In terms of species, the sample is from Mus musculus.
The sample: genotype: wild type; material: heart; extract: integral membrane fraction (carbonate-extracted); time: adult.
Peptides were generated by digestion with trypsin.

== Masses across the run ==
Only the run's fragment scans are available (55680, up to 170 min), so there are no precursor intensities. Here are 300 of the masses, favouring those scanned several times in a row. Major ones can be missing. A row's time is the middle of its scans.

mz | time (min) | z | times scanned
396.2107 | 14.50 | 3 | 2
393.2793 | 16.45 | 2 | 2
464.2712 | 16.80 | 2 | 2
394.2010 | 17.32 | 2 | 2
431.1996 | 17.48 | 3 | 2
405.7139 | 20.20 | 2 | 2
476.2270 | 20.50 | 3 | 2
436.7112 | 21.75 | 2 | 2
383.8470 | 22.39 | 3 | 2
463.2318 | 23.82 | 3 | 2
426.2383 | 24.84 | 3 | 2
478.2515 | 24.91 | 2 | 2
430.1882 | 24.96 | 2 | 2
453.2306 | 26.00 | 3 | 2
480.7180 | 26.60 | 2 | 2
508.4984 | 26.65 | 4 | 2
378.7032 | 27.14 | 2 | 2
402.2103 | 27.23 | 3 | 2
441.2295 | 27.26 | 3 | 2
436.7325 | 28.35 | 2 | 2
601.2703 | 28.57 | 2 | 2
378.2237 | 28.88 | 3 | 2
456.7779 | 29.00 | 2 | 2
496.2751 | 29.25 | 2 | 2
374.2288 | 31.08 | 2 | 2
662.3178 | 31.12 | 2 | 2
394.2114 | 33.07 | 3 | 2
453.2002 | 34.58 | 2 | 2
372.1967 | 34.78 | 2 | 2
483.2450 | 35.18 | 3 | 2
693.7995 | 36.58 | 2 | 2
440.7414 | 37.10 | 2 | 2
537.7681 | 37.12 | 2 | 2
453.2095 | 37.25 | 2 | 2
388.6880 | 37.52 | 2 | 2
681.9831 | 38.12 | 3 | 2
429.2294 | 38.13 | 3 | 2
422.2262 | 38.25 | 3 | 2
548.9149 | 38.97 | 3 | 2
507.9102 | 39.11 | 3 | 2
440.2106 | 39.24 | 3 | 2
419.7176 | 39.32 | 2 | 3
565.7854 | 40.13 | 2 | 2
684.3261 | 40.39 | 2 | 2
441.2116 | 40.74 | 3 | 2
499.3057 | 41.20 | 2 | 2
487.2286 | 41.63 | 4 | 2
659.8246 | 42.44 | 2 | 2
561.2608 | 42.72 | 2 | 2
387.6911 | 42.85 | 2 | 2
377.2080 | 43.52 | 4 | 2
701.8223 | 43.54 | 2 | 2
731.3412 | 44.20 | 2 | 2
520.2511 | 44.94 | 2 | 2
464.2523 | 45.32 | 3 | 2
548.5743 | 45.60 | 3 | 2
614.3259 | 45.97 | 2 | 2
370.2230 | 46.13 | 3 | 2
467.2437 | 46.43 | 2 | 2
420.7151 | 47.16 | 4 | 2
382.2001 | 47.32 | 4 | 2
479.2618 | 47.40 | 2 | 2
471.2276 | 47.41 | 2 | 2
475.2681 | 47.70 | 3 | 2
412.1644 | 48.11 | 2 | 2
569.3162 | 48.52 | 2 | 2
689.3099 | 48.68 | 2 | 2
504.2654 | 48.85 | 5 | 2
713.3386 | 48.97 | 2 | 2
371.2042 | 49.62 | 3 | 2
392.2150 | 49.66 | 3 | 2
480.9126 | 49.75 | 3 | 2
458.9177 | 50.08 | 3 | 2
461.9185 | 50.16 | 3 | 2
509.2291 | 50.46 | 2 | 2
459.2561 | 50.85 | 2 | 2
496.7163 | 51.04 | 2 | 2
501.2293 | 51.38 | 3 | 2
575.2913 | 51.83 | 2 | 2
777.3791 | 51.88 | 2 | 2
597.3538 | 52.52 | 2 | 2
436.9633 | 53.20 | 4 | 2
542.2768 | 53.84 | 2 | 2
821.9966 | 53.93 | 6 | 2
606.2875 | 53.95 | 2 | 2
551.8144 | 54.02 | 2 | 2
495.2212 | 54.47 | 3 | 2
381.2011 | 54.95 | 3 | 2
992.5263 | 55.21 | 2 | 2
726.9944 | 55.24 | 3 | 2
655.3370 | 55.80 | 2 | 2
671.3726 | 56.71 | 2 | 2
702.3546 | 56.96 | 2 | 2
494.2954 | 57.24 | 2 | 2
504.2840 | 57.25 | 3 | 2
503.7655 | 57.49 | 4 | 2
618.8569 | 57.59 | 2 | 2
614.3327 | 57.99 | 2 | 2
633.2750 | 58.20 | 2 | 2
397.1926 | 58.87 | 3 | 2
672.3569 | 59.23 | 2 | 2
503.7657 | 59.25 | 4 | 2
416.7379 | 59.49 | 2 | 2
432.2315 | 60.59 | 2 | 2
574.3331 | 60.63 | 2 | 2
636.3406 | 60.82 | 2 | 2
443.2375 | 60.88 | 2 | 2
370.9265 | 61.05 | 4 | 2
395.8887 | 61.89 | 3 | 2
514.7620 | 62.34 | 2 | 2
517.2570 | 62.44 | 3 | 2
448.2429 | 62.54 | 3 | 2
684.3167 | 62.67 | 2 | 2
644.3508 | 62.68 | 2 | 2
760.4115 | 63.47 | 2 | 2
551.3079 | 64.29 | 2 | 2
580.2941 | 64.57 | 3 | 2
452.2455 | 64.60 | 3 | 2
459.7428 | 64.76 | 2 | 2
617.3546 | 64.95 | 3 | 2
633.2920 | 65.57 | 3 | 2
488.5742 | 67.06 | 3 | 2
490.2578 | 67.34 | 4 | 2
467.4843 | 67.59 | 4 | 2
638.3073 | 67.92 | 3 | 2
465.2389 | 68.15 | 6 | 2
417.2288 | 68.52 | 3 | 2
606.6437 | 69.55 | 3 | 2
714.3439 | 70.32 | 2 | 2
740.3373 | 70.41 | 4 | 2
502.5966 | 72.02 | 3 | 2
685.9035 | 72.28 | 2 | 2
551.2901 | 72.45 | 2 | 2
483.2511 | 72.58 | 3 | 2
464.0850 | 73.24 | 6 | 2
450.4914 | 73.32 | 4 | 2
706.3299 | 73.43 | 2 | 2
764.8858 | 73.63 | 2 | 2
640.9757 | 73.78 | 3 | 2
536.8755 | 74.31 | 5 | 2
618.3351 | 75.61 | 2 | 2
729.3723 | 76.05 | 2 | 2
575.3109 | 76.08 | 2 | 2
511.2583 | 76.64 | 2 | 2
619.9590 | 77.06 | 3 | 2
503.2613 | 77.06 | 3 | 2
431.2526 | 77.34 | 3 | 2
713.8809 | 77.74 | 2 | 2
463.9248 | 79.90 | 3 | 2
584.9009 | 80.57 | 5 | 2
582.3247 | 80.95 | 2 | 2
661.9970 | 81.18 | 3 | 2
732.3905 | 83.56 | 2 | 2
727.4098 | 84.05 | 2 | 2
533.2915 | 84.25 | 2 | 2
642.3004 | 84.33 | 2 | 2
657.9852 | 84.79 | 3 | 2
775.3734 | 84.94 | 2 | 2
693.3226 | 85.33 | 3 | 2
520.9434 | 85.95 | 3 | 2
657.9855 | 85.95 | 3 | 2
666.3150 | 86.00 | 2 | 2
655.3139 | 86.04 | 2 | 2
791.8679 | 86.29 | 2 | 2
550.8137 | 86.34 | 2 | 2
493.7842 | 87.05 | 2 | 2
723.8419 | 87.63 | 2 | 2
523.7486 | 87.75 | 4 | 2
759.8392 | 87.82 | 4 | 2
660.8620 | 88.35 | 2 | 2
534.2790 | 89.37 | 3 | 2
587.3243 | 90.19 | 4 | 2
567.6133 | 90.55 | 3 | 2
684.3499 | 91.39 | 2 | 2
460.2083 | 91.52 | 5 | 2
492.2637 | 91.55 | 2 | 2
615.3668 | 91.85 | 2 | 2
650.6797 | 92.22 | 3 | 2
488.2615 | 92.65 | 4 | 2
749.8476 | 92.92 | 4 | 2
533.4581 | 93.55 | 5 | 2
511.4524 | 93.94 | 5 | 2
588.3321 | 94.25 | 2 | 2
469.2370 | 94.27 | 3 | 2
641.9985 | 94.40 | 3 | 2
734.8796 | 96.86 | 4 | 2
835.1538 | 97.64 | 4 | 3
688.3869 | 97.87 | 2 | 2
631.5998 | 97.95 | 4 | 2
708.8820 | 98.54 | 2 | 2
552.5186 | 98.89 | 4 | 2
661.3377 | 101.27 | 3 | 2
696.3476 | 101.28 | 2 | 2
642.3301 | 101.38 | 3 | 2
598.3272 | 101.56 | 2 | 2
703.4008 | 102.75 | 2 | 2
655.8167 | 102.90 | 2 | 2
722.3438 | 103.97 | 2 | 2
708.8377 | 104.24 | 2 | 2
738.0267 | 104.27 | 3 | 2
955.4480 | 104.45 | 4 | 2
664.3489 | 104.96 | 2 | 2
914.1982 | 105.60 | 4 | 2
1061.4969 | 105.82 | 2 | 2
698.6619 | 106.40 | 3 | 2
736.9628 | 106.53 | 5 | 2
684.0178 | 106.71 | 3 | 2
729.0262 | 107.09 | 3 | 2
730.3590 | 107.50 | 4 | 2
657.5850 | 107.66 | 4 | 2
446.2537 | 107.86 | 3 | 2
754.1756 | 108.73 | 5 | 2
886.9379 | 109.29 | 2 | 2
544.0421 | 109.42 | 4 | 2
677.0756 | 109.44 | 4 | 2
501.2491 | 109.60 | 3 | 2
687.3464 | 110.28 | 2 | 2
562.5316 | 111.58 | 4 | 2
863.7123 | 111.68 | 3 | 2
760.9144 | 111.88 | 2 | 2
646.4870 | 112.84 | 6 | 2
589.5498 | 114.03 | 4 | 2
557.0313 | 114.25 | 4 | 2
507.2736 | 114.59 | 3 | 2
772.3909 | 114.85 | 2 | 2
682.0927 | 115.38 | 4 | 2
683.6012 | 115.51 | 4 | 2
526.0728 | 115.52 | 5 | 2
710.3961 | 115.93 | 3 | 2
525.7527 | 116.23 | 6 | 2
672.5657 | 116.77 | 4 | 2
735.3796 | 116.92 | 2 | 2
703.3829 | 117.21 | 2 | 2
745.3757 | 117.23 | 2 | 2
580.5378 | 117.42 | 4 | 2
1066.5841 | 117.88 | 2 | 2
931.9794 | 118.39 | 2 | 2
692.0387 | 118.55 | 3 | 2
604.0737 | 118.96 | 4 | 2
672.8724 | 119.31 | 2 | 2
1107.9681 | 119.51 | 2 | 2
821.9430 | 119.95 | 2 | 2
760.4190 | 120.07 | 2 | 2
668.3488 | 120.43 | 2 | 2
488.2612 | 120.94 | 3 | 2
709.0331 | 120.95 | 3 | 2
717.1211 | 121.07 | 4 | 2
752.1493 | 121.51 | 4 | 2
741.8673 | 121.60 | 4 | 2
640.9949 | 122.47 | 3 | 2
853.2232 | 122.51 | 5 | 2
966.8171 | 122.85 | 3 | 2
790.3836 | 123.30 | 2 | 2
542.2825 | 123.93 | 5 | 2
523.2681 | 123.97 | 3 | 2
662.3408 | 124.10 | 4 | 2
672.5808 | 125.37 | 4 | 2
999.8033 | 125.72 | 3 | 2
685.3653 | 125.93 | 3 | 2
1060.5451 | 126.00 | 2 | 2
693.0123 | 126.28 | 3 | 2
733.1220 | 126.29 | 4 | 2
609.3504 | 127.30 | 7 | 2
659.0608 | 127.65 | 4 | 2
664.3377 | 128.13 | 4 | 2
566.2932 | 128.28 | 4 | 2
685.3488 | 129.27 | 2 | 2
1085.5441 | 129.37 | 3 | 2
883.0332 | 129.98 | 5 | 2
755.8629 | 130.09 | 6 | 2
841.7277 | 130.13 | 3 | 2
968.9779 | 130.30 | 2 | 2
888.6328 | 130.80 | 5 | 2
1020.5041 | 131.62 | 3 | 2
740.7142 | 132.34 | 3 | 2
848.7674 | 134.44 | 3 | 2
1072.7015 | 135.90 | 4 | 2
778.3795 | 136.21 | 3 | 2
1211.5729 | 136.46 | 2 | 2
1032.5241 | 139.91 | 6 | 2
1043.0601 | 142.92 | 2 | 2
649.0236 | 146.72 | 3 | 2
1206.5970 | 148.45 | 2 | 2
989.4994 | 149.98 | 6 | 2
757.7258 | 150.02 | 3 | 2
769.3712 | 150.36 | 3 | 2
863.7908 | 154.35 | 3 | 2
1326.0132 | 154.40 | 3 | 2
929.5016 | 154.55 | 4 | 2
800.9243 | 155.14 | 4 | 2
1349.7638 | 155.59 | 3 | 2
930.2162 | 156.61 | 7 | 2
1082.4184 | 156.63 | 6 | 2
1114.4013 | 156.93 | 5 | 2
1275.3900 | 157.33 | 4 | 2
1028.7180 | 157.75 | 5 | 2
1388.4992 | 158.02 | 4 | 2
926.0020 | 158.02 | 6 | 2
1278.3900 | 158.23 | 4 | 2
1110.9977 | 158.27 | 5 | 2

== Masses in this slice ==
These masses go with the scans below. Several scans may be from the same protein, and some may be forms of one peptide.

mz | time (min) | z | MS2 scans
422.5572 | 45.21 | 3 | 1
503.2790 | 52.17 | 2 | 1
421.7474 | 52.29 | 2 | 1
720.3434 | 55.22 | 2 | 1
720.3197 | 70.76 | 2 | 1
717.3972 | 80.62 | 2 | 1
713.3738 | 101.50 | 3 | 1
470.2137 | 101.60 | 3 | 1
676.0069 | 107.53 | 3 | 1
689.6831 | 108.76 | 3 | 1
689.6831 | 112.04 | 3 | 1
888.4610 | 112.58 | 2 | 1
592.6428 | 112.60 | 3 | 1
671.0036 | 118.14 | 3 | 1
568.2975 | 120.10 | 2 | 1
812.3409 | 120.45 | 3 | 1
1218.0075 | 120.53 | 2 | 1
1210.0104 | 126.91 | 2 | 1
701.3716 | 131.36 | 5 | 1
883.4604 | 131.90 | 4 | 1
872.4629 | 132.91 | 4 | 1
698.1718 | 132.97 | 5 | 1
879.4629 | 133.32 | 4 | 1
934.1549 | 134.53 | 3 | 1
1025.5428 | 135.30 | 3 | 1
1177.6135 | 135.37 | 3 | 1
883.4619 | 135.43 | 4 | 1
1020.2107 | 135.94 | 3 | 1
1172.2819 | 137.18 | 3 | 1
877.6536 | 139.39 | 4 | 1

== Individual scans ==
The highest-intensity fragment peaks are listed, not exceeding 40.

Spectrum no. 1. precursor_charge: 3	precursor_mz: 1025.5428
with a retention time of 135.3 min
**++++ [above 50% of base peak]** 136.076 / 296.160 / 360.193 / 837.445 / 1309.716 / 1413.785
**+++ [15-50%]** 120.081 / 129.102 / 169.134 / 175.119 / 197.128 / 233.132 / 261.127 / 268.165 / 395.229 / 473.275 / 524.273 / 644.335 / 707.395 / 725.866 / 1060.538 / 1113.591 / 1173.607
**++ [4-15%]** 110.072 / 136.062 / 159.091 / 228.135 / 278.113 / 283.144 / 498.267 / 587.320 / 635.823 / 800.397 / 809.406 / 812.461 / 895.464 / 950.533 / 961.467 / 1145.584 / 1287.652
ID: M(+15.99)LVQDKTEVLNYTTIPVYLPEITIGAH
Assignment confidence: fairly confident
What each peak is:
mz,ion
1309.716,y12
360.193,b3
837.445,y8
136.076,imm Y
725.866,b12^2
644.335,b11^2
197.128,b2-CH4SO
261.127,b2
1173.607,b10
1060.538,b9
473.275,int. IPVY
233.132,a2
1113.591,y10
228.135,int. VQ
498.267,y5
587.320,b10^2
950.533,y9
278.113,int. NY
110.072,imm H
961.467,b8
635.823,b11-NH3^2
1287.652,b11

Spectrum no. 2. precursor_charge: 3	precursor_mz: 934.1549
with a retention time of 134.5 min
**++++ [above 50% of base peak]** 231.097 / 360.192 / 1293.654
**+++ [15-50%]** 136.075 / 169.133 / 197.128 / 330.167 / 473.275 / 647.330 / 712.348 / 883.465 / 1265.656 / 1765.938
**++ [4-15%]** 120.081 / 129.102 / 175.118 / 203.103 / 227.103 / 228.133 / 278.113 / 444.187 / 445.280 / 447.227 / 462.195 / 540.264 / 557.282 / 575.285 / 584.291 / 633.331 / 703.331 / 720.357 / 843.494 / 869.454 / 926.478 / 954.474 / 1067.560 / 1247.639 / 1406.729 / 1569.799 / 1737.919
ID: TEVLNYTTIPVYLPEIT(+27.99)IGAHQGSR
Assignment confidence: fairly confident
What each peak is:
mz,ion
1293.654,y12
231.097,b2
360.192,int. PVY
330.167,b3
197.128,int. PV
647.330,y12^2
473.275,int. IPVY
883.465,y16^2
136.075,imm Y
1765.938,y16
712.348,y7
169.133,int. PV-CO
203.103,a2
540.264,b5-NH3
1406.729,y13
954.474,y9
1067.560,y10
228.133,int. LN
227.103,int. PE
720.357,b6
278.113,int. NY
1569.799,y14
584.291,y5
703.331,b6-NH3
447.227,y4
175.118,y1

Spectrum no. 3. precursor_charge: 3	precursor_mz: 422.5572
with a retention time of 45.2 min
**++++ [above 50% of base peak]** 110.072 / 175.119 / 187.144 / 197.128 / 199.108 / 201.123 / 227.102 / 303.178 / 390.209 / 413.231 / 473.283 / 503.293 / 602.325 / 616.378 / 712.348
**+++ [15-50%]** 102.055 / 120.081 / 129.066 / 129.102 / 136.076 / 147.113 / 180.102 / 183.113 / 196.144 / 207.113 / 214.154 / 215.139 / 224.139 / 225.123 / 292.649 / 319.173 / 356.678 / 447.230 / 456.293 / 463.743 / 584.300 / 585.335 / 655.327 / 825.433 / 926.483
Compared with scan 2, this peptide measures about 1534.79 Da lighter. The peaks in common include scan 2's y1, y4 and y7.
ID: PEITIGAHQGSR
Assignment confidence: confident
What each peak is:
mz,ion
712.348,y7
199.108,a2
227.102,b2
110.072,imm H
390.209,y11^3
175.119,y1
447.230,y4
102.055,imm E
825.433,y8
926.483,y9
292.649,y5^2
356.678,y7^2
463.743,y9^2
319.173,y3
655.327,y6

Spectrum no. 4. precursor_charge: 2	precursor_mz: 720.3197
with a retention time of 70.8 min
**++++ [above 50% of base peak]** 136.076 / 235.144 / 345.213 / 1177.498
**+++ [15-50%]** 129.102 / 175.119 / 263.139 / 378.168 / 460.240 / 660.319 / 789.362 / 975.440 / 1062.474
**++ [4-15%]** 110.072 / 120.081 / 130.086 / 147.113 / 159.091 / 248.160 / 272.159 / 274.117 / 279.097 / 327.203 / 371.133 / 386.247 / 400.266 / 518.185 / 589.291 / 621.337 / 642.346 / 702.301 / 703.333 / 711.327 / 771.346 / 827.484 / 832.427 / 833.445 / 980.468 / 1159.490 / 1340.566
ID: VYDSWEAEDPTK
Assignment confidence: confident
What each peak is:
mz,ion
136.076,imm Y
235.144,a2
345.213,y3
1177.498,y10
789.362,y7
1062.474,y9
660.319,y6
975.440,y8
263.139,b2
460.240,y4
129.102,y1-H2O
378.168,b3
147.113,y1
159.091,imm W
1340.566,y11
771.346,y7-H2O
279.097,int. YD
130.086,y1-NH3
248.160,y2
1159.490,y10-H2O
327.203,y3-H2O
518.185,int. DSWE
274.117,int. SW

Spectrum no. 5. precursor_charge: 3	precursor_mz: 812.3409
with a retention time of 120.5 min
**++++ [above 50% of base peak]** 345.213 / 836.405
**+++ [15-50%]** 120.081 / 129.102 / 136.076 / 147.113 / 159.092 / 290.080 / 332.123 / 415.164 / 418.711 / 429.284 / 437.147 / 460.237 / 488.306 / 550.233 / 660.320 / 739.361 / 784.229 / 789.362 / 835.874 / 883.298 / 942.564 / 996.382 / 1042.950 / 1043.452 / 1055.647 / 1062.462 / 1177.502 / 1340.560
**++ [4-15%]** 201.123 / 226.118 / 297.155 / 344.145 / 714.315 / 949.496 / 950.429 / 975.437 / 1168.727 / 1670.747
Relative to scan 4, the neutral mass is about 995.38 Da heavier. The peaks in common include that scan's y1, y3, y4, y6, y7, y8, y10 and y11.
ID: MSEM(+15.99)C(+57.02)EVLVYDSWEAEDPTK
Assignment confidence: leaning
Alternative assignments: M(+15.99)SEMC(+57.02)EVLVYDSWEAEDPTK [doubtful]
What each peak is (first sequence):
mz,ion
345.213,y3
136.076,imm Y
159.092,imm W
789.362,y7
660.320,y6
883.298,b7
1340.560,y11
460.237,y4
129.102,y1-H2O
784.229,b6
147.113,y1
1177.502,y10
996.382,b8
975.437,y8

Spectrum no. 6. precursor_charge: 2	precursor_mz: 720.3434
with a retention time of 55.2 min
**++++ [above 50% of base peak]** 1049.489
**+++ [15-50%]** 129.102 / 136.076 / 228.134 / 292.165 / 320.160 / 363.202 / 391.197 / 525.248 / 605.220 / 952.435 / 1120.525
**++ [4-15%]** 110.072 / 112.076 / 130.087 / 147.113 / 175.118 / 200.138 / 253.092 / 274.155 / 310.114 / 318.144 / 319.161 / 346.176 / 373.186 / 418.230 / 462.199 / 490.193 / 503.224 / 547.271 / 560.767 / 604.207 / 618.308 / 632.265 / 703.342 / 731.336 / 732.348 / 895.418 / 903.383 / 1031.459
ID: K(+27.99)YAPGYNAEVGDK
Assignment confidence: fairly confident
What each peak is:
mz,ion
1049.489,y10
363.202,a3
391.197,b3
129.102,a1
320.160,b2
292.165,a2
525.248,y10^2
136.076,imm Y
1120.525,y11
952.435,y9
632.265,int. PGYNAE
147.113,y1
418.230,y4
732.348,y7
319.161,y3
373.186,b3-H2O
618.308,y6
547.271,y5
318.144,int. PGY
895.418,y8
130.087,y1-NH3
560.767,y11^2
503.224,b9-NH3^2

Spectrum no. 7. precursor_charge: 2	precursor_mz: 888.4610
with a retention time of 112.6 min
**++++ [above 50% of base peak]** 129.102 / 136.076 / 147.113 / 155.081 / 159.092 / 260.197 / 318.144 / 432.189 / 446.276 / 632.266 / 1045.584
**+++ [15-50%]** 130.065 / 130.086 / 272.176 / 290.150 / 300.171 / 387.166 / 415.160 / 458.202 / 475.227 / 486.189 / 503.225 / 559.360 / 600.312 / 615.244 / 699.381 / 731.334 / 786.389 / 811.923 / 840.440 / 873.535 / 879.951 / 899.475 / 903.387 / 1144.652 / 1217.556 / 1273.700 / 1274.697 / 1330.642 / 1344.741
ID: PGYNAEVGDKWIWLK
Assignment confidence: confident
What each peak is:
mz,ion
446.276,y3
155.081,b2
136.076,imm Y
260.197,y2
147.113,y1
1045.584,y8
129.102,y1-H2O
632.266,b6
318.144,b3
159.092,imm W
432.189,b4
503.225,b5
1144.652,y9
731.334,b7
272.176,int. WI-CO
300.171,int. WI
415.160,b4-NH3
130.086,y1-NH3
1274.697,y10 isotope
1273.700,y10
615.244,b6-NH3
559.360,y4
1330.642,b12
873.535,y6
903.387,b9
475.227,a5
1344.741,y11
1217.556,b11
879.951,p-NH3^2
290.150,a3

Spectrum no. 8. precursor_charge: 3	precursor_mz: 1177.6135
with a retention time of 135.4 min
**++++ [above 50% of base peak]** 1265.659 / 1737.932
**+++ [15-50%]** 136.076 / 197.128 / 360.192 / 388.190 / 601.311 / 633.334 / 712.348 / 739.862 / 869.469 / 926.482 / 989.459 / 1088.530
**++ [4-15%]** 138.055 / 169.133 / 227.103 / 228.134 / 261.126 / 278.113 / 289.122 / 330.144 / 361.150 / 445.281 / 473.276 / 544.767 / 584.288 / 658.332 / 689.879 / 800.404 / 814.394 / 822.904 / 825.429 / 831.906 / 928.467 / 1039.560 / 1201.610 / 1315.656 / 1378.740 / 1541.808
Relative to scan 3, the neutral mass is about 2265.17 Da heavier. Recurring here: scan 3's y7, y8 and y9.
ID: (+27.99)-M(+15.99)LVQDKTEVLNYTTIPVYLPEITIGAHQGSR
Assignment confidence: tentative
Alternative assignments: M(+15.99)LVQDKT(+27.99)EVLNYTTIPVYLPEITIGAHQGSR [doubtful]
What each peak is (first sequence):
mz,ion
1265.659,y12
1737.932,y16
360.192,a3
739.862,b12^2
1088.530,b9
136.076,imm Y
633.334,y12^2
197.128,int. PV
388.190,b3
712.348,y7
869.469,y16^2
926.482,y9
989.459,b8
601.311,b10^2
289.122,b2
544.767,b9^2
1378.740,y13
831.906,b14-H2O^2
473.276,int. IPVY
1315.656,b11
1201.610,b10
1541.808,y14
169.133,int. PV-CO
228.134,int. VQ
825.429,y8
658.332,b11^2
584.288,y5
1039.560,y10
227.103,int. PE
278.113,int. NY
261.126,a2
689.879,y13^2

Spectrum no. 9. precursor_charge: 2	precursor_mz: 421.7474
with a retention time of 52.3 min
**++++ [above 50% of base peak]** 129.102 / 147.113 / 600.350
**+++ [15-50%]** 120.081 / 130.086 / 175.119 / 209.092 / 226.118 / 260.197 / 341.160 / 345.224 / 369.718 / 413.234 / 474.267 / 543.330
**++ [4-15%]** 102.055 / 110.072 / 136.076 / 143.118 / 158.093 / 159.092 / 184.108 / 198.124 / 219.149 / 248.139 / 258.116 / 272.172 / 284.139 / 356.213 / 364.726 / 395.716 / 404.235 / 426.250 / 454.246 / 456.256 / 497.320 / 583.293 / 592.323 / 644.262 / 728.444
ID: NKGPWLK
Assignment confidence: confident
What each peak is:
mz,ion
129.102,y1-H2O
600.350,y5
147.113,y1
130.086,y1-NH3
341.160,int. GPW
226.118,b2-NH3
413.234,p-NH3^2
543.330,y4
260.197,y2
364.726,y6^2
454.246,int. GPWL
159.092,imm W
356.213,y6-NH3^2
728.444,y6
583.293,b5

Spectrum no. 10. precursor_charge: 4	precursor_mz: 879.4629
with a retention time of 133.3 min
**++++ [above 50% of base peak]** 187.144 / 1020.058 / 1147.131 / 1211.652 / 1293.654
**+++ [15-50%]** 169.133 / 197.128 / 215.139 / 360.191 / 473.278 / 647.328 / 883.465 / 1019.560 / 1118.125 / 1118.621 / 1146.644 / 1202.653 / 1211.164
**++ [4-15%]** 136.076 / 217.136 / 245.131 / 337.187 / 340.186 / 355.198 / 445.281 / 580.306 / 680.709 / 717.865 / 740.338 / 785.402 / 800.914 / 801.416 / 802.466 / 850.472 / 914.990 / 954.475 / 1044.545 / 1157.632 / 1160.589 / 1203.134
ID: MLVQDKTEVLNYTTIPVYLPEITIGAHQGS(+27.99)R
Assignment confidence: doubtful
What each peak is:
mz,ion
1293.654,y12
360.191,int. PVY
883.465,y16^2
647.328,y12^2
473.278,int. IPVY
136.076,imm Y
217.136,a2
245.131,b2
740.338,y7
717.865,b12^2
914.990,b16-H2O^2
340.186,int. LPE
954.475,y9
785.402,y14^2
1044.545,b9
1157.632,b10

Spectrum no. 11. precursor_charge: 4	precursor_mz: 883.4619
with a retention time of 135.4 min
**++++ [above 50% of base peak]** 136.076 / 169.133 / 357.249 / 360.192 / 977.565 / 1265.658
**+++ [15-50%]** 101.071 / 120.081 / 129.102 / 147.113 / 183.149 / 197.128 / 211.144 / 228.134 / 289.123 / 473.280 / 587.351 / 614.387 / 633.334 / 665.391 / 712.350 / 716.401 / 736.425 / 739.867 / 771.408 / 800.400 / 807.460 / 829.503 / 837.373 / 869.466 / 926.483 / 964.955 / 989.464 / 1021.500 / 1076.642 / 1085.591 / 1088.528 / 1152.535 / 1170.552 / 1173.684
ID: (+27.99)-M(+15.99)LVQDKTEVLNYTTIPVYLPEITIGAHQGSR
Assignment confidence: doubtful
Alternative assignments: M(+15.99)LVQDKT(+27.99)EVLNYTTIPVYLPEITIGAHQGSR [doubtful]
What each peak is (first sequence):
mz,ion
1265.658,y12
360.192,a3
136.076,imm Y
869.466,y16^2
633.334,y12^2
1088.528,b9
926.483,y9
712.350,y7
473.280,int. IPVY
101.071,imm Q
989.464,b8
739.867,b12^2
289.123,b2
771.408,y14^2

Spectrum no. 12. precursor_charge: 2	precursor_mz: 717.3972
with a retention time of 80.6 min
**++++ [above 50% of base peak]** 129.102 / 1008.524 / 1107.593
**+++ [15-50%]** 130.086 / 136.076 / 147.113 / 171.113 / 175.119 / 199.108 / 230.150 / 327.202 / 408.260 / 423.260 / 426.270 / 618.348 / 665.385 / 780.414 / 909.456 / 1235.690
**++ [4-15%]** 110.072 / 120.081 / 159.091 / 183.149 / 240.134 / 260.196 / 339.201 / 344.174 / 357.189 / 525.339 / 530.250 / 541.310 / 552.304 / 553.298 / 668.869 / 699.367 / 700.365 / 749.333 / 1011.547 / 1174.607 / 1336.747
ID: PTKVVEDIEYLK
Assignment confidence: confident
What each peak is:
mz,ion
129.102,y1-H2O
1008.524,y8
1107.593,y9
426.270,b4
147.113,y1
327.202,b3
618.348,y10^2
909.456,y7
199.108,b2
171.113,a2
230.150,int. TK
423.260,y3
136.076,imm Y
665.385,y5
1235.690,y10
130.086,y1-NH3
408.260,b4-H2O
780.414,y6
260.196,y2
552.304,y4
668.869,y11^2
1174.607,b10
525.339,b5
1336.747,y11

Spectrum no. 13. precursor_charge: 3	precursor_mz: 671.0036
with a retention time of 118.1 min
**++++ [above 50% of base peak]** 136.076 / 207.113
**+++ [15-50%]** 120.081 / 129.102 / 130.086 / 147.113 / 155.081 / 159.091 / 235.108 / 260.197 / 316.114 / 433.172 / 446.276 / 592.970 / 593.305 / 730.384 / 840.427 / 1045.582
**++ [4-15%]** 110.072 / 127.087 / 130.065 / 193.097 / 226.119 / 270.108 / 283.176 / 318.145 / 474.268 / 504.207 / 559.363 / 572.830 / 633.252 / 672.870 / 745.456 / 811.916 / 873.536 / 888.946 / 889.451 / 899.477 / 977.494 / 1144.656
Against scan 7, the neutral mass is about 235.08 Da heavier. Shared peaks include that scan's y1, y2, y3, y4, y6, y8 and y9.
ID: YAPGYN(+0.98)AEVGDKWIWLK
Assignment confidence: confident
What each peak is:
mz,ion
136.076,imm Y
207.113,a2
593.305,y15^3 isotope
155.081,int. PG
129.102,y1-H2O
147.113,y1
592.970,y15^3
159.091,imm W
730.384,y12^2
433.172,int. PGYN(+0.98)
260.197,y2
446.276,y3
840.427,y14^2
1045.582,y8
235.108,b2
316.114,int. N(+0.98)AE
130.086,y1-NH3
889.451,y15^2 isotope
633.252,int. PGYN(+0.98)AE
318.145,int. PGY
672.870,y11^2
811.916,y13^2
572.830,y9^2
127.087,int. PG-CO
559.363,y4
888.946,y15^2
504.207,int. PGYN(+0.98)A
226.119,int. APG
873.536,y6
1144.656,y9

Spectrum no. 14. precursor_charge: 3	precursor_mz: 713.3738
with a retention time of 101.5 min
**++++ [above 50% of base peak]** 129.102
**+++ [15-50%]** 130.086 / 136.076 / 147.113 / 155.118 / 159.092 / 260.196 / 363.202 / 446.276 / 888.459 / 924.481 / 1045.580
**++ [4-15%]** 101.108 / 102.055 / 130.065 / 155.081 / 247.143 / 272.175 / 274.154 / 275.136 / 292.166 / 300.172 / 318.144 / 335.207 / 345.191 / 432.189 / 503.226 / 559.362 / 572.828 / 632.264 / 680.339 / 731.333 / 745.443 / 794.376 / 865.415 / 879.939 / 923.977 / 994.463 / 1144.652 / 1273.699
Against scan 7, the neutral mass is about 362.19 Da heavier. The peaks in common include scan 7's y1, y2, y3, y4, y8, y9 and y10. Moved by the same mass: scan 7's b3 to 680.339 (b6 here), b4 to 794.376 (b7 here), b5 to 865.415 (b8 here), b6 to 994.463 (b9 here).
ID: KYAPGYNAEVGDKWIWLK
Assignment confidence: confident
What each peak is:
mz,ion
129.102,y1-H2O
888.459,y15^2
147.113,y1
446.276,y3
363.202,b3
1045.580,y8
159.092,imm W
260.196,y2
136.076,imm Y
924.481,y16^2 isotope
130.086,y1-NH3
1144.652,y9
923.977,y16^2
345.191,b3-H2O
994.463,b9
745.443,y5
318.144,int. PGY
632.264,int. PGYNAE
503.226,int. PGYNA
272.175,int. WI-CO
1273.699,y10
559.362,y4
865.415,b8
292.166,b2
102.055,imm E
101.108,a1
794.376,b7
432.189,int. PGYN
275.136,b2-NH3
572.828,y9^2
300.172,int. WI
155.081,int. PG
680.339,b6
335.207,a3
879.939,y15-NH3^2
274.154,b2-H2O

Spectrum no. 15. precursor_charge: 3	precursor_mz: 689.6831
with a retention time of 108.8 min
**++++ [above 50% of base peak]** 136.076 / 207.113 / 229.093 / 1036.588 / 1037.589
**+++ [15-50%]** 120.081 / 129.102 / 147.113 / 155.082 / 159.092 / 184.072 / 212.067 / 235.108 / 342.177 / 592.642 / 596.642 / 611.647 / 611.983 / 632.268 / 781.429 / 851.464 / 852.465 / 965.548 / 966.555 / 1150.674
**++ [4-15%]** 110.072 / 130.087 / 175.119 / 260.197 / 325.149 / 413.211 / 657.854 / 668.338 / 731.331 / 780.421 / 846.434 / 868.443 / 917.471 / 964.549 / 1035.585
ID: YAPGYNAEVGDK(+57.02)WIWLK
Assignment confidence: doubtful
What each peak is:
mz,ion
136.076,imm Y
207.113,a2
129.102,y1-H2O
611.983,y15^3 isotope
147.113,y1
632.268,int. PGYNAE
159.092,imm W
235.108,b2
611.647,y15^3
868.443,y14^2
260.197,y2
130.087,y1-NH3

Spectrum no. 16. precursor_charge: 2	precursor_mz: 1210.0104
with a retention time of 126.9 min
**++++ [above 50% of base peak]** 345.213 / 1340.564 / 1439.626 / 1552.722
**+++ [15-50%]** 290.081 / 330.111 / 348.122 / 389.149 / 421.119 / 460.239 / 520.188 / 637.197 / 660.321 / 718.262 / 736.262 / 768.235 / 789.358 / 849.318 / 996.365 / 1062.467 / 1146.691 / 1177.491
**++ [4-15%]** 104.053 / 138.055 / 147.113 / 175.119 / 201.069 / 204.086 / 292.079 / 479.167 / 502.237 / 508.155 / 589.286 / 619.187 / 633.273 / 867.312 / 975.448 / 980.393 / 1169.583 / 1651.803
Relative to scan 4, the neutral mass is about 979.38 Da heavier. The peaks in common include that scan's y3, y4, y6, y7, y8, y9, y10 and y11.
ID: MSEMC(+57.02)EVLVYDSWEAEDPTK
Assignment confidence: confident
What each peak is:
mz,ion
1340.564,y11
345.213,y3
1439.626,y12
1552.722,y13
348.122,b3
330.111,b3-H2O
389.149,int. C(+57.02)EV
660.321,y6
460.239,y4
1062.467,y9
1177.491,y10
290.081,int. C(+57.02)E
421.119,int. EMC(+57.02)
768.235,b6
789.358,y7
520.188,int. MC(+57.02)EV
1651.803,y14
147.113,y1
201.069,b2-H2O
980.393,b8
975.448,y8
589.286,y5
479.167,b4
292.079,int. MC(+57.02)
867.312,b7
104.053,imm M
508.155,int. SEMC(+57.02)

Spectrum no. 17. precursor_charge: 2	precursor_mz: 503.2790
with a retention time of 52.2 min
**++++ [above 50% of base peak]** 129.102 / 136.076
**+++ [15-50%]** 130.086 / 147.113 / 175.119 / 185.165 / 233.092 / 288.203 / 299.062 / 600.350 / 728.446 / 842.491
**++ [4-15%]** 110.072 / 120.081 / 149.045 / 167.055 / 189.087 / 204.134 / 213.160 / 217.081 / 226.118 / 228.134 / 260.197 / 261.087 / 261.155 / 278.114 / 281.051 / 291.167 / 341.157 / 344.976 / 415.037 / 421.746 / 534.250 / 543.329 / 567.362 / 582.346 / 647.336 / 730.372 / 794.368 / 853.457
Compared with scan 9, this peptide measures about 163.06 Da heavier. The peaks in common include scan 9's y1, y2, y4, y5 and y6.
ID: YNKGPWLK
Assignment confidence: confident
What each peak is:
mz,ion
136.076,imm Y
129.102,y1-H2O
600.350,y5
147.113,y1
728.446,y6
130.086,y1-NH3
842.491,y7
260.197,y2
543.329,y4
278.114,b2
261.087,b2-NH3
421.746,y7^2

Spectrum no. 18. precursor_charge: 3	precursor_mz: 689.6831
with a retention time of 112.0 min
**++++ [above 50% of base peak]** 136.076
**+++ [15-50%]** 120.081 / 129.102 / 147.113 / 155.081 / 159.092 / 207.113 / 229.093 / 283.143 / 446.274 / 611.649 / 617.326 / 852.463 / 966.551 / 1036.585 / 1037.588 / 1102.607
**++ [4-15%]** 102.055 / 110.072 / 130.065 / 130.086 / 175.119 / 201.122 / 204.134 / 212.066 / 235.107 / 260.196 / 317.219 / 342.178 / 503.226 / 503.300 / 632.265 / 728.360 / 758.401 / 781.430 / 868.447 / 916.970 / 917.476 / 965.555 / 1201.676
Compared with scan 13, this peptide measures about 56.04 Da heavier. Recurring here: scan 13's b2, y1, y2 and y3. Shifted by that mass, divided by the ion's charge: scan 13's y12^2 to 758.401, y14^2 to 868.447, y15^2 to 916.970, y15^3 to 611.649.
ID: YAPGYNAEVGDK(+57.02)WIWLK
Assignment confidence: leaning
Alternative assignments: YAPGYNAEVGD(+57.02)KWIWLK [doubtful]
What each peak is (first sequence):
mz,ion
136.076,imm Y
207.113,a2
129.102,y1-H2O
611.649,y15^3
159.092,imm W
147.113,y1
446.274,y3
1102.607,y8
235.107,b2
130.086,y1-NH3
632.265,int. PGYNAE
917.476,y15^2 isotope
868.447,y14^2
102.055,imm E
916.970,y15^2
260.196,y2
1201.676,y9
503.226,int. PGYNA
758.401,y12^2

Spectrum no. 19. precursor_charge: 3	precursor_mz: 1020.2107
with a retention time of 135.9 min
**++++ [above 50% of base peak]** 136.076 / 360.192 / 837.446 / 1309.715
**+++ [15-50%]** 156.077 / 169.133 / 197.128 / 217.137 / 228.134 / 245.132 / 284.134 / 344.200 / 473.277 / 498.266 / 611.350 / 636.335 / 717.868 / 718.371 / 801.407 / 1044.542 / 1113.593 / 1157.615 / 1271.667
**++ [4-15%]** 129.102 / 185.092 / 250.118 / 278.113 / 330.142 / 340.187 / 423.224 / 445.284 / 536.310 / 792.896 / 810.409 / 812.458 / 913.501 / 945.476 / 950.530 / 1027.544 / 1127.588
Compared with scan 1, the neutral mass is about 16.00 Da lighter. Shared peaks include that scan's y5, y8, y9, y10 and y12. Shifted by that mass: that scan's b2 to 245.132, b3 to 344.200, b8 to 945.476, b9 to 1044.542, b10 to 1157.615.
ID: MLVQDKTEVLNYTTIPVYLPEITIGAH
Assignment confidence: confident
What each peak is:
mz,ion
1309.715,y12
837.446,y8
136.076,imm Y
360.192,int. PVY
245.132,b2
197.128,int. PV
473.277,int. IPVY
217.137,a2
1044.542,b9
169.133,int. PV-CO
718.371,b12^2 isotope
636.335,b11^2
717.868,b12^2
1157.615,b10
1113.593,y10
1271.667,b11
498.266,y5
156.077,y1
228.134,int. VQ
284.134,y3
611.350,y6
344.200,b3
945.476,b8
810.409,b14-NH3^2
950.530,y9
250.118,int. NY-CO
278.113,int. NY
340.187,int. LPE

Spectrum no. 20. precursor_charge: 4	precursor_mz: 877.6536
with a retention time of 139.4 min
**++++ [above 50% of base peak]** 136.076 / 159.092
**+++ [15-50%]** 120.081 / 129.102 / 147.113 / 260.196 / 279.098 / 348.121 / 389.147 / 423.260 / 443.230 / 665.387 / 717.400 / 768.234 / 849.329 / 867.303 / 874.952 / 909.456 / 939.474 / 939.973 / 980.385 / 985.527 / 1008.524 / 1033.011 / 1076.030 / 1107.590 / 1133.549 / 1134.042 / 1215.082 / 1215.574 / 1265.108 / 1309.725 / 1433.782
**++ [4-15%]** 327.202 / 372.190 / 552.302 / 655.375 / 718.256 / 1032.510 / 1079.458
Relative to scan 16, the neutral mass is about 1088.58 Da heavier. Recurring here: that scan's b3, b6, b7, b8 and y1. Moved by the same mass: scan 16's y3 to 1433.782 (y12 here).
ID: MSEMC(+57.02)EVLVYDSWEAEDPTKVVEDIEYLK
Assignment confidence: confident
What each peak is:
mz,ion
136.076,imm Y
159.092,imm W
939.973,y16^2 isotope
1215.574,y20^2 isotope
867.303,b7
939.474,y16^2
1134.042,y19^2 isotope
129.102,y1-H2O
874.952,y15^2
980.385,b8
909.456,y7
348.121,b3
147.113,y1
1008.524,y8
423.260,y3
717.400,y12^2
279.098,int. YD
1033.011,y17^2 isotope
1215.082,y20^2
768.234,b6
1076.030,y18^2
665.387,y5
1433.782,y12
260.196,y2
1133.549,y19^2
1107.590,y9
389.147,int. C(+57.02)EV
327.202,int. PTK
1032.510,y17^2
1079.458,b9
552.302,y4

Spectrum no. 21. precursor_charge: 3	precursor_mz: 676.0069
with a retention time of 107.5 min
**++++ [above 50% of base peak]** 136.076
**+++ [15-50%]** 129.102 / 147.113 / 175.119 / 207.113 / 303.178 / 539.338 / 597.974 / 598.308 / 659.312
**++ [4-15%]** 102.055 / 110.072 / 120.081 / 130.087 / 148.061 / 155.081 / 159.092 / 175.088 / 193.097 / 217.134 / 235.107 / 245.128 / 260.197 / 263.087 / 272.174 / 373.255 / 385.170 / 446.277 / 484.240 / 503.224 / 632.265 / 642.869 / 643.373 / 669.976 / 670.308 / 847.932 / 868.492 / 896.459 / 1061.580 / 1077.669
ID: YAPGYNAEVGDKW(+15.99)IWLK
Assignment confidence: doubtful
What each peak is:
mz,ion
136.076,imm Y
129.102,y1-H2O
207.113,a2
598.308,y15^3 isotope
147.113,y1
597.974,y15^3
155.081,int. PG
847.932,y14^2
1061.580,y8
159.092,imm W
130.087,y1-NH3
235.107,b2
260.197,y2
632.265,int. PGYNAE
102.055,imm E
896.459,y15^2
446.277,y3
503.224,int. GDKW(+15.99)

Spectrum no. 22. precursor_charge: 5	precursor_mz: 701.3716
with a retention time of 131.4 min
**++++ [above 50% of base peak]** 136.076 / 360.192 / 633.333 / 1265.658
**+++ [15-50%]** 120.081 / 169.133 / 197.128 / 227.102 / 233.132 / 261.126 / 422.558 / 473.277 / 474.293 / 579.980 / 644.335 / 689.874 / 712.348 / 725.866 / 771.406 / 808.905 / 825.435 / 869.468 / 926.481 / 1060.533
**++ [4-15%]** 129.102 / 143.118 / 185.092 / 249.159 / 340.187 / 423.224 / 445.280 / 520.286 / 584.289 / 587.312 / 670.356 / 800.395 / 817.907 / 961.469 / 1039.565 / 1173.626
Compared with scan 1, the neutral mass is about 428.22 Da heavier. Shared peaks include scan 1's b2, b3, b8, b9, b10, b10^2, b11^2 and b12^2. Shifted by that mass: scan 1's y5 to 926.481 (y9 here), y8 to 1265.658 (y12 here).
ID: M(+15.99)LVQDKTEVLNYTTIPVYLPEITIGAHQGSR
Assignment confidence: confident
What each peak is:
mz,ion
633.333,y12^2
360.192,b3
136.076,imm Y
1265.658,y12
197.128,b2-CH4SO
712.348,y7
869.468,y16^2
926.481,y9
725.866,b12^2
771.406,y14^2
644.335,b11^2
422.558,y12^3
227.102,int. PE
579.980,y16^3
233.132,a2
473.277,int. IPVY
261.126,b2
689.874,y13^2
825.435,y8
1060.533,b9
817.907,b14-H2O^2
340.187,int. LPE
520.286,y10^2
584.289,y5
1039.565,y10
1173.626,b10
587.312,b10^2
961.469,b8

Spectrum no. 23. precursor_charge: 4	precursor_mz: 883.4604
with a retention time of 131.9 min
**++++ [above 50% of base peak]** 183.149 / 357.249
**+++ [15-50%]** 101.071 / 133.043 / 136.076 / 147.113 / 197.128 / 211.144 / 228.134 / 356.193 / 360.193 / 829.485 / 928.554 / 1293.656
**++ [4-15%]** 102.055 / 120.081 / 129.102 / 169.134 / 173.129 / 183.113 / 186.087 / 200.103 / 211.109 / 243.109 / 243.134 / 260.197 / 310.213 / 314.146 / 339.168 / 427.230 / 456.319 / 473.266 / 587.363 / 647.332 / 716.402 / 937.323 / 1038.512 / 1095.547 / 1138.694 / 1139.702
ID: no confident match

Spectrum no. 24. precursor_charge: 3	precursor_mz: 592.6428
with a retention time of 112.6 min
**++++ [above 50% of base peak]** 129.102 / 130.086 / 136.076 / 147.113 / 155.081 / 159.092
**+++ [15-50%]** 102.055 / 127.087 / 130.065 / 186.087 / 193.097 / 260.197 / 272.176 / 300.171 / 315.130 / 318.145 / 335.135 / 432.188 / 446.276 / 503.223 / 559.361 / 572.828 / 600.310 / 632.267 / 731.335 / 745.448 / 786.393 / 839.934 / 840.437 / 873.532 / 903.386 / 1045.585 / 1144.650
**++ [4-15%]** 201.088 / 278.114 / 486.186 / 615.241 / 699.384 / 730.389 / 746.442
The same neutral mass as scan 7, at another charge and at about the same time. The peaks in common include scan 7's b9, y1, y2, y3, y4, y6, y8 and y9.
ID: PGYNAEVGDKWIWLK
Assignment confidence: confident
What each peak is:
mz,ion
129.102,y1-H2O
147.113,y1
159.092,imm W
130.086,y1-NH3
136.076,imm Y
155.081,b2
446.276,y3
260.197,y2
632.267,b6
1045.585,y8
503.223,b5
840.437,y14^2 isotope
432.188,b4
300.171,int. WI
559.361,y4
272.176,int. WI-CO
839.934,y14^2
127.087,a2
1144.650,y9
102.055,imm E
335.135,int. GYN
731.335,b7
318.145,b3
572.828,y9^2
186.087,int. NA
873.532,y6
315.130,int. NAE
903.386,b9
278.114,int. YN
615.241,b6-NH3
201.088,int. AE

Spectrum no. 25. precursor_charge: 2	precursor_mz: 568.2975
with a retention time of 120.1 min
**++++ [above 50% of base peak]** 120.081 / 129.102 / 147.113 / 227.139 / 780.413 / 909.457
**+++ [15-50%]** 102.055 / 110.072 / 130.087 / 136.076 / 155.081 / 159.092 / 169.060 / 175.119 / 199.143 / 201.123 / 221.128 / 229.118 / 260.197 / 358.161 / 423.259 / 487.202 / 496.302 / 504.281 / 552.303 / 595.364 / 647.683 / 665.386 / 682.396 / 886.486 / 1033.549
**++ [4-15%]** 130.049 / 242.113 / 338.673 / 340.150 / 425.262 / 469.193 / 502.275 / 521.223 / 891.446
Compared with scan 12, this peptide measures about 298.20 Da lighter. The peaks in common include scan 12's y1, y2, y3, y4, y5, y6 and y7. Shifted by that mass: that scan's b5 to 227.139 (b2 here).
ID: (+27.99)-VVEDIEYLK
Assignment confidence: leaning
What each peak is:
mz,ion
909.457,y7
780.413,y6
147.113,y1
227.139,b2
129.102,y1-H2O
136.076,imm Y
423.259,y3
102.055,imm E
358.161,int. EDI
665.386,y5
552.303,y4
260.197,y2
130.087,y1-NH3
487.202,int. EDIE
199.143,a2
521.223,int. DIEY
340.150,int. EDI-H2O
891.446,y7-H2O

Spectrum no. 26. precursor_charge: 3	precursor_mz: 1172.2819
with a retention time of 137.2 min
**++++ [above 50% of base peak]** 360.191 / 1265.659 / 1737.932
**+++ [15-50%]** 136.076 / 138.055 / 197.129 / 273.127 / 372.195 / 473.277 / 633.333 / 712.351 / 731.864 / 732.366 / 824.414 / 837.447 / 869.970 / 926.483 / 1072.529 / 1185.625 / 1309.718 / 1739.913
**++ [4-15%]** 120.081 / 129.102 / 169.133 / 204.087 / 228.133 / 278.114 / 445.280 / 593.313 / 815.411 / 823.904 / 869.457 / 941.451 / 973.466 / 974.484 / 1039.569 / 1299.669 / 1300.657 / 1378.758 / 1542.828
ID: (+27.99)-MLVQDKTEVLNYTTIPVYLPEITIGAHQGSR
Assignment confidence: doubtful
What each peak is:
mz,ion
1265.659,y12
1737.932,y16
360.191,int. PVY
136.076,imm Y
732.366,b12^2 isotope
197.129,int. PV
1072.529,b9
731.864,b12^2
633.333,y12^2
372.195,b3
712.351,y7
273.127,b2
926.483,y9
1185.625,b10
824.414,b14-NH3^2
473.277,int. IPVY
1299.669,b11
973.466,b8
169.133,int. PV-CO
869.457,y16^2
593.313,b10^2
228.133,int. VQ
823.904,b14-H2O^2
1378.758,y13
278.114,int. NY
1039.569,y10

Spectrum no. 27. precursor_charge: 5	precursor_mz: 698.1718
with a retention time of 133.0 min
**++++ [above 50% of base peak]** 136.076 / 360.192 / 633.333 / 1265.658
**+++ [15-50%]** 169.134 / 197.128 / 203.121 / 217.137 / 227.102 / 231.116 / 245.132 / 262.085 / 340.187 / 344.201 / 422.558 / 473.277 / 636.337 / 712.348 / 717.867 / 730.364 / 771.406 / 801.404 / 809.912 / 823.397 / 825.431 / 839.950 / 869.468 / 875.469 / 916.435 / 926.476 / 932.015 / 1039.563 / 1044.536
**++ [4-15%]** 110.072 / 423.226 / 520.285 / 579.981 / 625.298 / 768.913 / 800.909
Relative to scan 22, this peptide measures about 16.00 Da lighter. Recurring here: that scan's y10, y10^2, y12, y12^2, y12^3, y14^2, y16^2 and y16^3. Moved by the same mass, divided by the ion's charge: scan 22's b2 to 245.132, b3 to 344.201, b9 to 1044.536, b11^2 to 636.337, b12^2 to 717.867.
ID: MLVQDKTEVLNYTTIPVYLPEITIGAHQGSR
Assignment confidence: fairly confident
What each peak is:
mz,ion
633.333,y12^2
136.076,imm Y
360.192,int. PVY
1265.658,y12
712.348,y7
197.128,int. PV
169.134,int. PV-CO
926.476,y9
227.102,int. PE
217.137,a2
422.558,y12^3
869.468,y16^2
245.132,b2
771.406,y14^2
636.337,b11^2
473.277,int. IPVY
340.187,int. LPE
809.912,b14-H2O^2
344.201,b3
1039.563,y10
717.867,b12^2
825.431,y8
1044.536,b9
110.072,imm H
520.285,y10^2
579.981,y16^3

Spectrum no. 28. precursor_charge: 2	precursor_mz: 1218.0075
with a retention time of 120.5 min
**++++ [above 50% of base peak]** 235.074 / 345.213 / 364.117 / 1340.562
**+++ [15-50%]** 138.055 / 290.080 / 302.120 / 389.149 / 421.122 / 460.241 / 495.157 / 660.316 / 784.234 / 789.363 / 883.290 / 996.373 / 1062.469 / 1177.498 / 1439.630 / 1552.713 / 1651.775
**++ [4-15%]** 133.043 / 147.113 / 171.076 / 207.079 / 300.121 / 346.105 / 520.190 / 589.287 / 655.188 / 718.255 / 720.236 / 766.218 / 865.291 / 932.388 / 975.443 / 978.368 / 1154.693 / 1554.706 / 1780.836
Against scan 16, this peptide measures about 15.99 Da heavier. The peaks in common include scan 16's y7, y8, y9, y10, y11, y12, y13 and y14. Shifted by that mass: scan 16's b3 to 364.117, b4 to 495.157, b6 to 784.234, b7 to 883.290, b8 to 996.373.
ID: M(+15.99)SEMC(+57.02)EVLVYDSWEAEDPTK
Assignment confidence: confident
What each peak is:
mz,ion
1340.562,y11
345.213,y3
364.117,b3
235.074,b2
1439.630,y12
1552.713,y13
1062.469,y9
660.316,y6
1177.498,y10
460.241,y4
389.149,int. C(+57.02)EV
495.157,b4
883.290,b7
290.080,int. C(+57.02)E
784.234,b6
789.363,y7
421.122,int. EMC(+57.02)
996.373,b8
1651.775,y14
133.043,imm C(cam)
346.105,b3-H2O
300.121,b3-CH4SO
865.291,b7-H2O
589.287,y5
655.188,b5
207.079,a2
766.218,b6-H2O
978.368,b8-H2O
147.113,y1
520.190,int. MC(+57.02)EV
932.388,b8-CH4SO
975.443,y8
171.076,b2-CH4SO
720.236,b6-CH4SO
1780.836,y15

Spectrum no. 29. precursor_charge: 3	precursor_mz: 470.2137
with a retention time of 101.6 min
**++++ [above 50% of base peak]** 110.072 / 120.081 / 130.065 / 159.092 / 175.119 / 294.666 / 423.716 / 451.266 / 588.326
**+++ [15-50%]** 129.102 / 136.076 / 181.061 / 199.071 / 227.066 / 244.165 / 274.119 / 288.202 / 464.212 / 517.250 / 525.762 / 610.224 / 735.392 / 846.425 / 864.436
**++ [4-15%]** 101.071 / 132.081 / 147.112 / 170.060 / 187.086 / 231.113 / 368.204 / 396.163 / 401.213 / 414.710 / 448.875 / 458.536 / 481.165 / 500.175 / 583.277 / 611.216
ID: QDDWT(+27.99)FHYLR
Assignment confidence: fairly confident
What each peak is:
mz,ion
451.266,y3
159.092,imm W
110.072,imm H
588.326,y4
120.081,imm F
423.716,y6-H2O^2
294.666,y4^2
175.119,y1
288.202,y2
735.392,y5
136.076,imm Y
864.436,y6
464.212,p-H2O^3
227.066,b2-NH3
517.250,y7-NH3^2
525.762,y7^2
846.425,y6-H2O
101.071,a1
368.204,y5^2
583.277,y8^2

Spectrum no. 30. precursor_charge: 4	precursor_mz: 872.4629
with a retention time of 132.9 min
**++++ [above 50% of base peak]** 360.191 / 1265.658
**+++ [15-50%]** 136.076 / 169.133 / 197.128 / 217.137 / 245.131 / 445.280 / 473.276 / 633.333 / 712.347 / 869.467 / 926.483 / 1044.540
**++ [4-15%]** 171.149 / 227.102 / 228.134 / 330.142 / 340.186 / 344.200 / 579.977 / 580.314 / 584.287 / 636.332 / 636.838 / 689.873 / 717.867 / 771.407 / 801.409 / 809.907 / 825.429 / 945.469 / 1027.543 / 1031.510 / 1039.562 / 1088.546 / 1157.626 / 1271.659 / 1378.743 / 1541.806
The same neutral mass as scan 27, at another charge and at about the same time. The peaks in common include that scan's y8, y9, y10, y12, y12^2, y14^2, y16^2 and y16^3.
ID: MLVQDKTEVLNYTTIPVYLPEITIGAHQGSR
Assignment confidence: confident
What each peak is:
mz,ion
1265.658,y12
360.191,int. PVY
197.128,int. PV
869.467,y16^2
633.333,y12^2
136.076,imm Y
712.347,y7
473.276,int. IPVY
169.133,int. PV-CO
926.483,y9
217.137,a2
245.131,b2
1044.540,b9
717.867,b12^2
771.407,y14^2
825.429,y8
1157.626,b10
1378.743,y13
689.873,y13^2
1039.562,y10
636.838,b11^2 isotope
1271.659,b11
945.469,b8
636.332,b11^2
227.102,int. PE
344.200,b3
580.314,y16^3 isotope
228.134,int. VQ
809.907,b14-H2O^2
584.287,y5
1541.806,y14
340.186,int. LPE
579.977,y16^3

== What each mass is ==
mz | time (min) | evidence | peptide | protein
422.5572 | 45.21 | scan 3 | PEITIGAHQGSR | Ndufa10
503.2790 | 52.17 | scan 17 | YNKGPWLK | Ndufa10
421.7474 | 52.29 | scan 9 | NKGPWLK | Ndufa10
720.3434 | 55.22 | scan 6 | K(+27.99)YAPGYNAEVGDK | Ndufa10
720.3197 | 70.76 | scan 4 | VYDSWEAEDPTK | Ndufa10
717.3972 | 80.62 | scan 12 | PTKVVEDIEYLK | Ndufa10
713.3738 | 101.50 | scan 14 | KYAPGYNAEVGDKWIWLK | Ndufa10
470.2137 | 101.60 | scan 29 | QDDWT(+27.99)FHYLR | Ndufa10
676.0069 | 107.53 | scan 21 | YAPGYNAEVGDKW(+15.99)IWLK (only a guess) | Ndufa10, if the peptide is right
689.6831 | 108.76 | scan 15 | YAPGYNAEVGDK(+57.02)WIWLK (only a guess) | Ndufa10, if the peptide is right
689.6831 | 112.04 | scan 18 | YAPGYNAEVGDK(+57.02)WIWLK (uncertain) | Ndufa10, if the peptide is right
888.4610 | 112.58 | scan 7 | PGYNAEVGDKWIWLK | Ndufa10
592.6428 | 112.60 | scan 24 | PGYNAEVGDKWIWLK | Ndufa10
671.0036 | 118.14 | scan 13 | YAPGYN(+0.98)AEVGDKWIWLK | Ndufa10
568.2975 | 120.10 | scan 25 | (+27.99)-VVEDIEYLK (uncertain) | Ndufa10, if the peptide is right
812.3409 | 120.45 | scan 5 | MSEM(+15.99)C(+57.02)EVLVYDSWEAEDPTK (site uncertain) | Ndufa10
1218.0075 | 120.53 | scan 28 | M(+15.99)SEMC(+57.02)EVLVYDSWEAEDPTK | Ndufa10
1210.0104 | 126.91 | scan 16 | MSEMC(+57.02)EVLVYDSWEAEDPTK | Ndufa10
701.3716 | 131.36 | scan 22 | M(+15.99)LVQDKTEVLNYTTIPVYLPEITIGAHQGSR | Ndufa10
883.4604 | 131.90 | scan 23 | no label | -
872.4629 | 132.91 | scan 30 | MLVQDKTEVLNYTTIPVYLPEITIGAHQGSR | Ndufa10
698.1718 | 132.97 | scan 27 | MLVQDKTEVLNYTTIPVYLPEITIGAHQGSR | Ndufa10
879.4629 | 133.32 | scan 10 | MLVQDKTEVLNYTTIPVYLPEITIGAHQGS(+27.99)R (only a guess) | Ndufa10, if the peptide is right
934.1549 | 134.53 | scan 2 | TEVLNYTTIPVYLPEIT(+27.99)IGAHQGSR | Ndufa10
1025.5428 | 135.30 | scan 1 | M(+15.99)LVQDKTEVLNYTTIPVYLPEITIGAH | Ndufa10
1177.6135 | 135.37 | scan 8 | (+27.99)-M(+15.99)LVQDKTEVLNYTTIPVYLPEITIGAHQGSR (uncertain) | Ndufa10, if the peptide is right
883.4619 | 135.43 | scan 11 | (+27.99)-M(+15.99)LVQDKTEVLNYTTIPVYLPEITIGAHQGSR (only a guess) | Ndufa10, if the peptide is right
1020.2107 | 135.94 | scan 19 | MLVQDKTEVLNYTTIPVYLPEITIGAH | Ndufa10
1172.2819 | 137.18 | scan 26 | (+27.99)-MLVQDKTEVLNYTTIPVYLPEITIGAHQGSR (only a guess) | Ndufa10, if the peptide is right
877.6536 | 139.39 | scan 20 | MSEMC(+57.02)EVLVYDSWEAEDPTKVVEDIEYLK | Ndufa10

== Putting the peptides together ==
- Scans 1, 2, 3, 4, 5, 6, 7, 9, 12, 13, 14, 16, 17, 19, 20, 22, 24, 27, 28, 29 and 30: 15 peptides of NADH dehydrogenase [ubiquinone] 1 alpha subcomplex subunit 10, mitochondrial (Ndufa10, Q99LC3). These scans cover residues 249-326 and 338-355 of its 355 residues. Scans 8, 10, 11, 15, 18, 21, 25 and 26 may belong here too.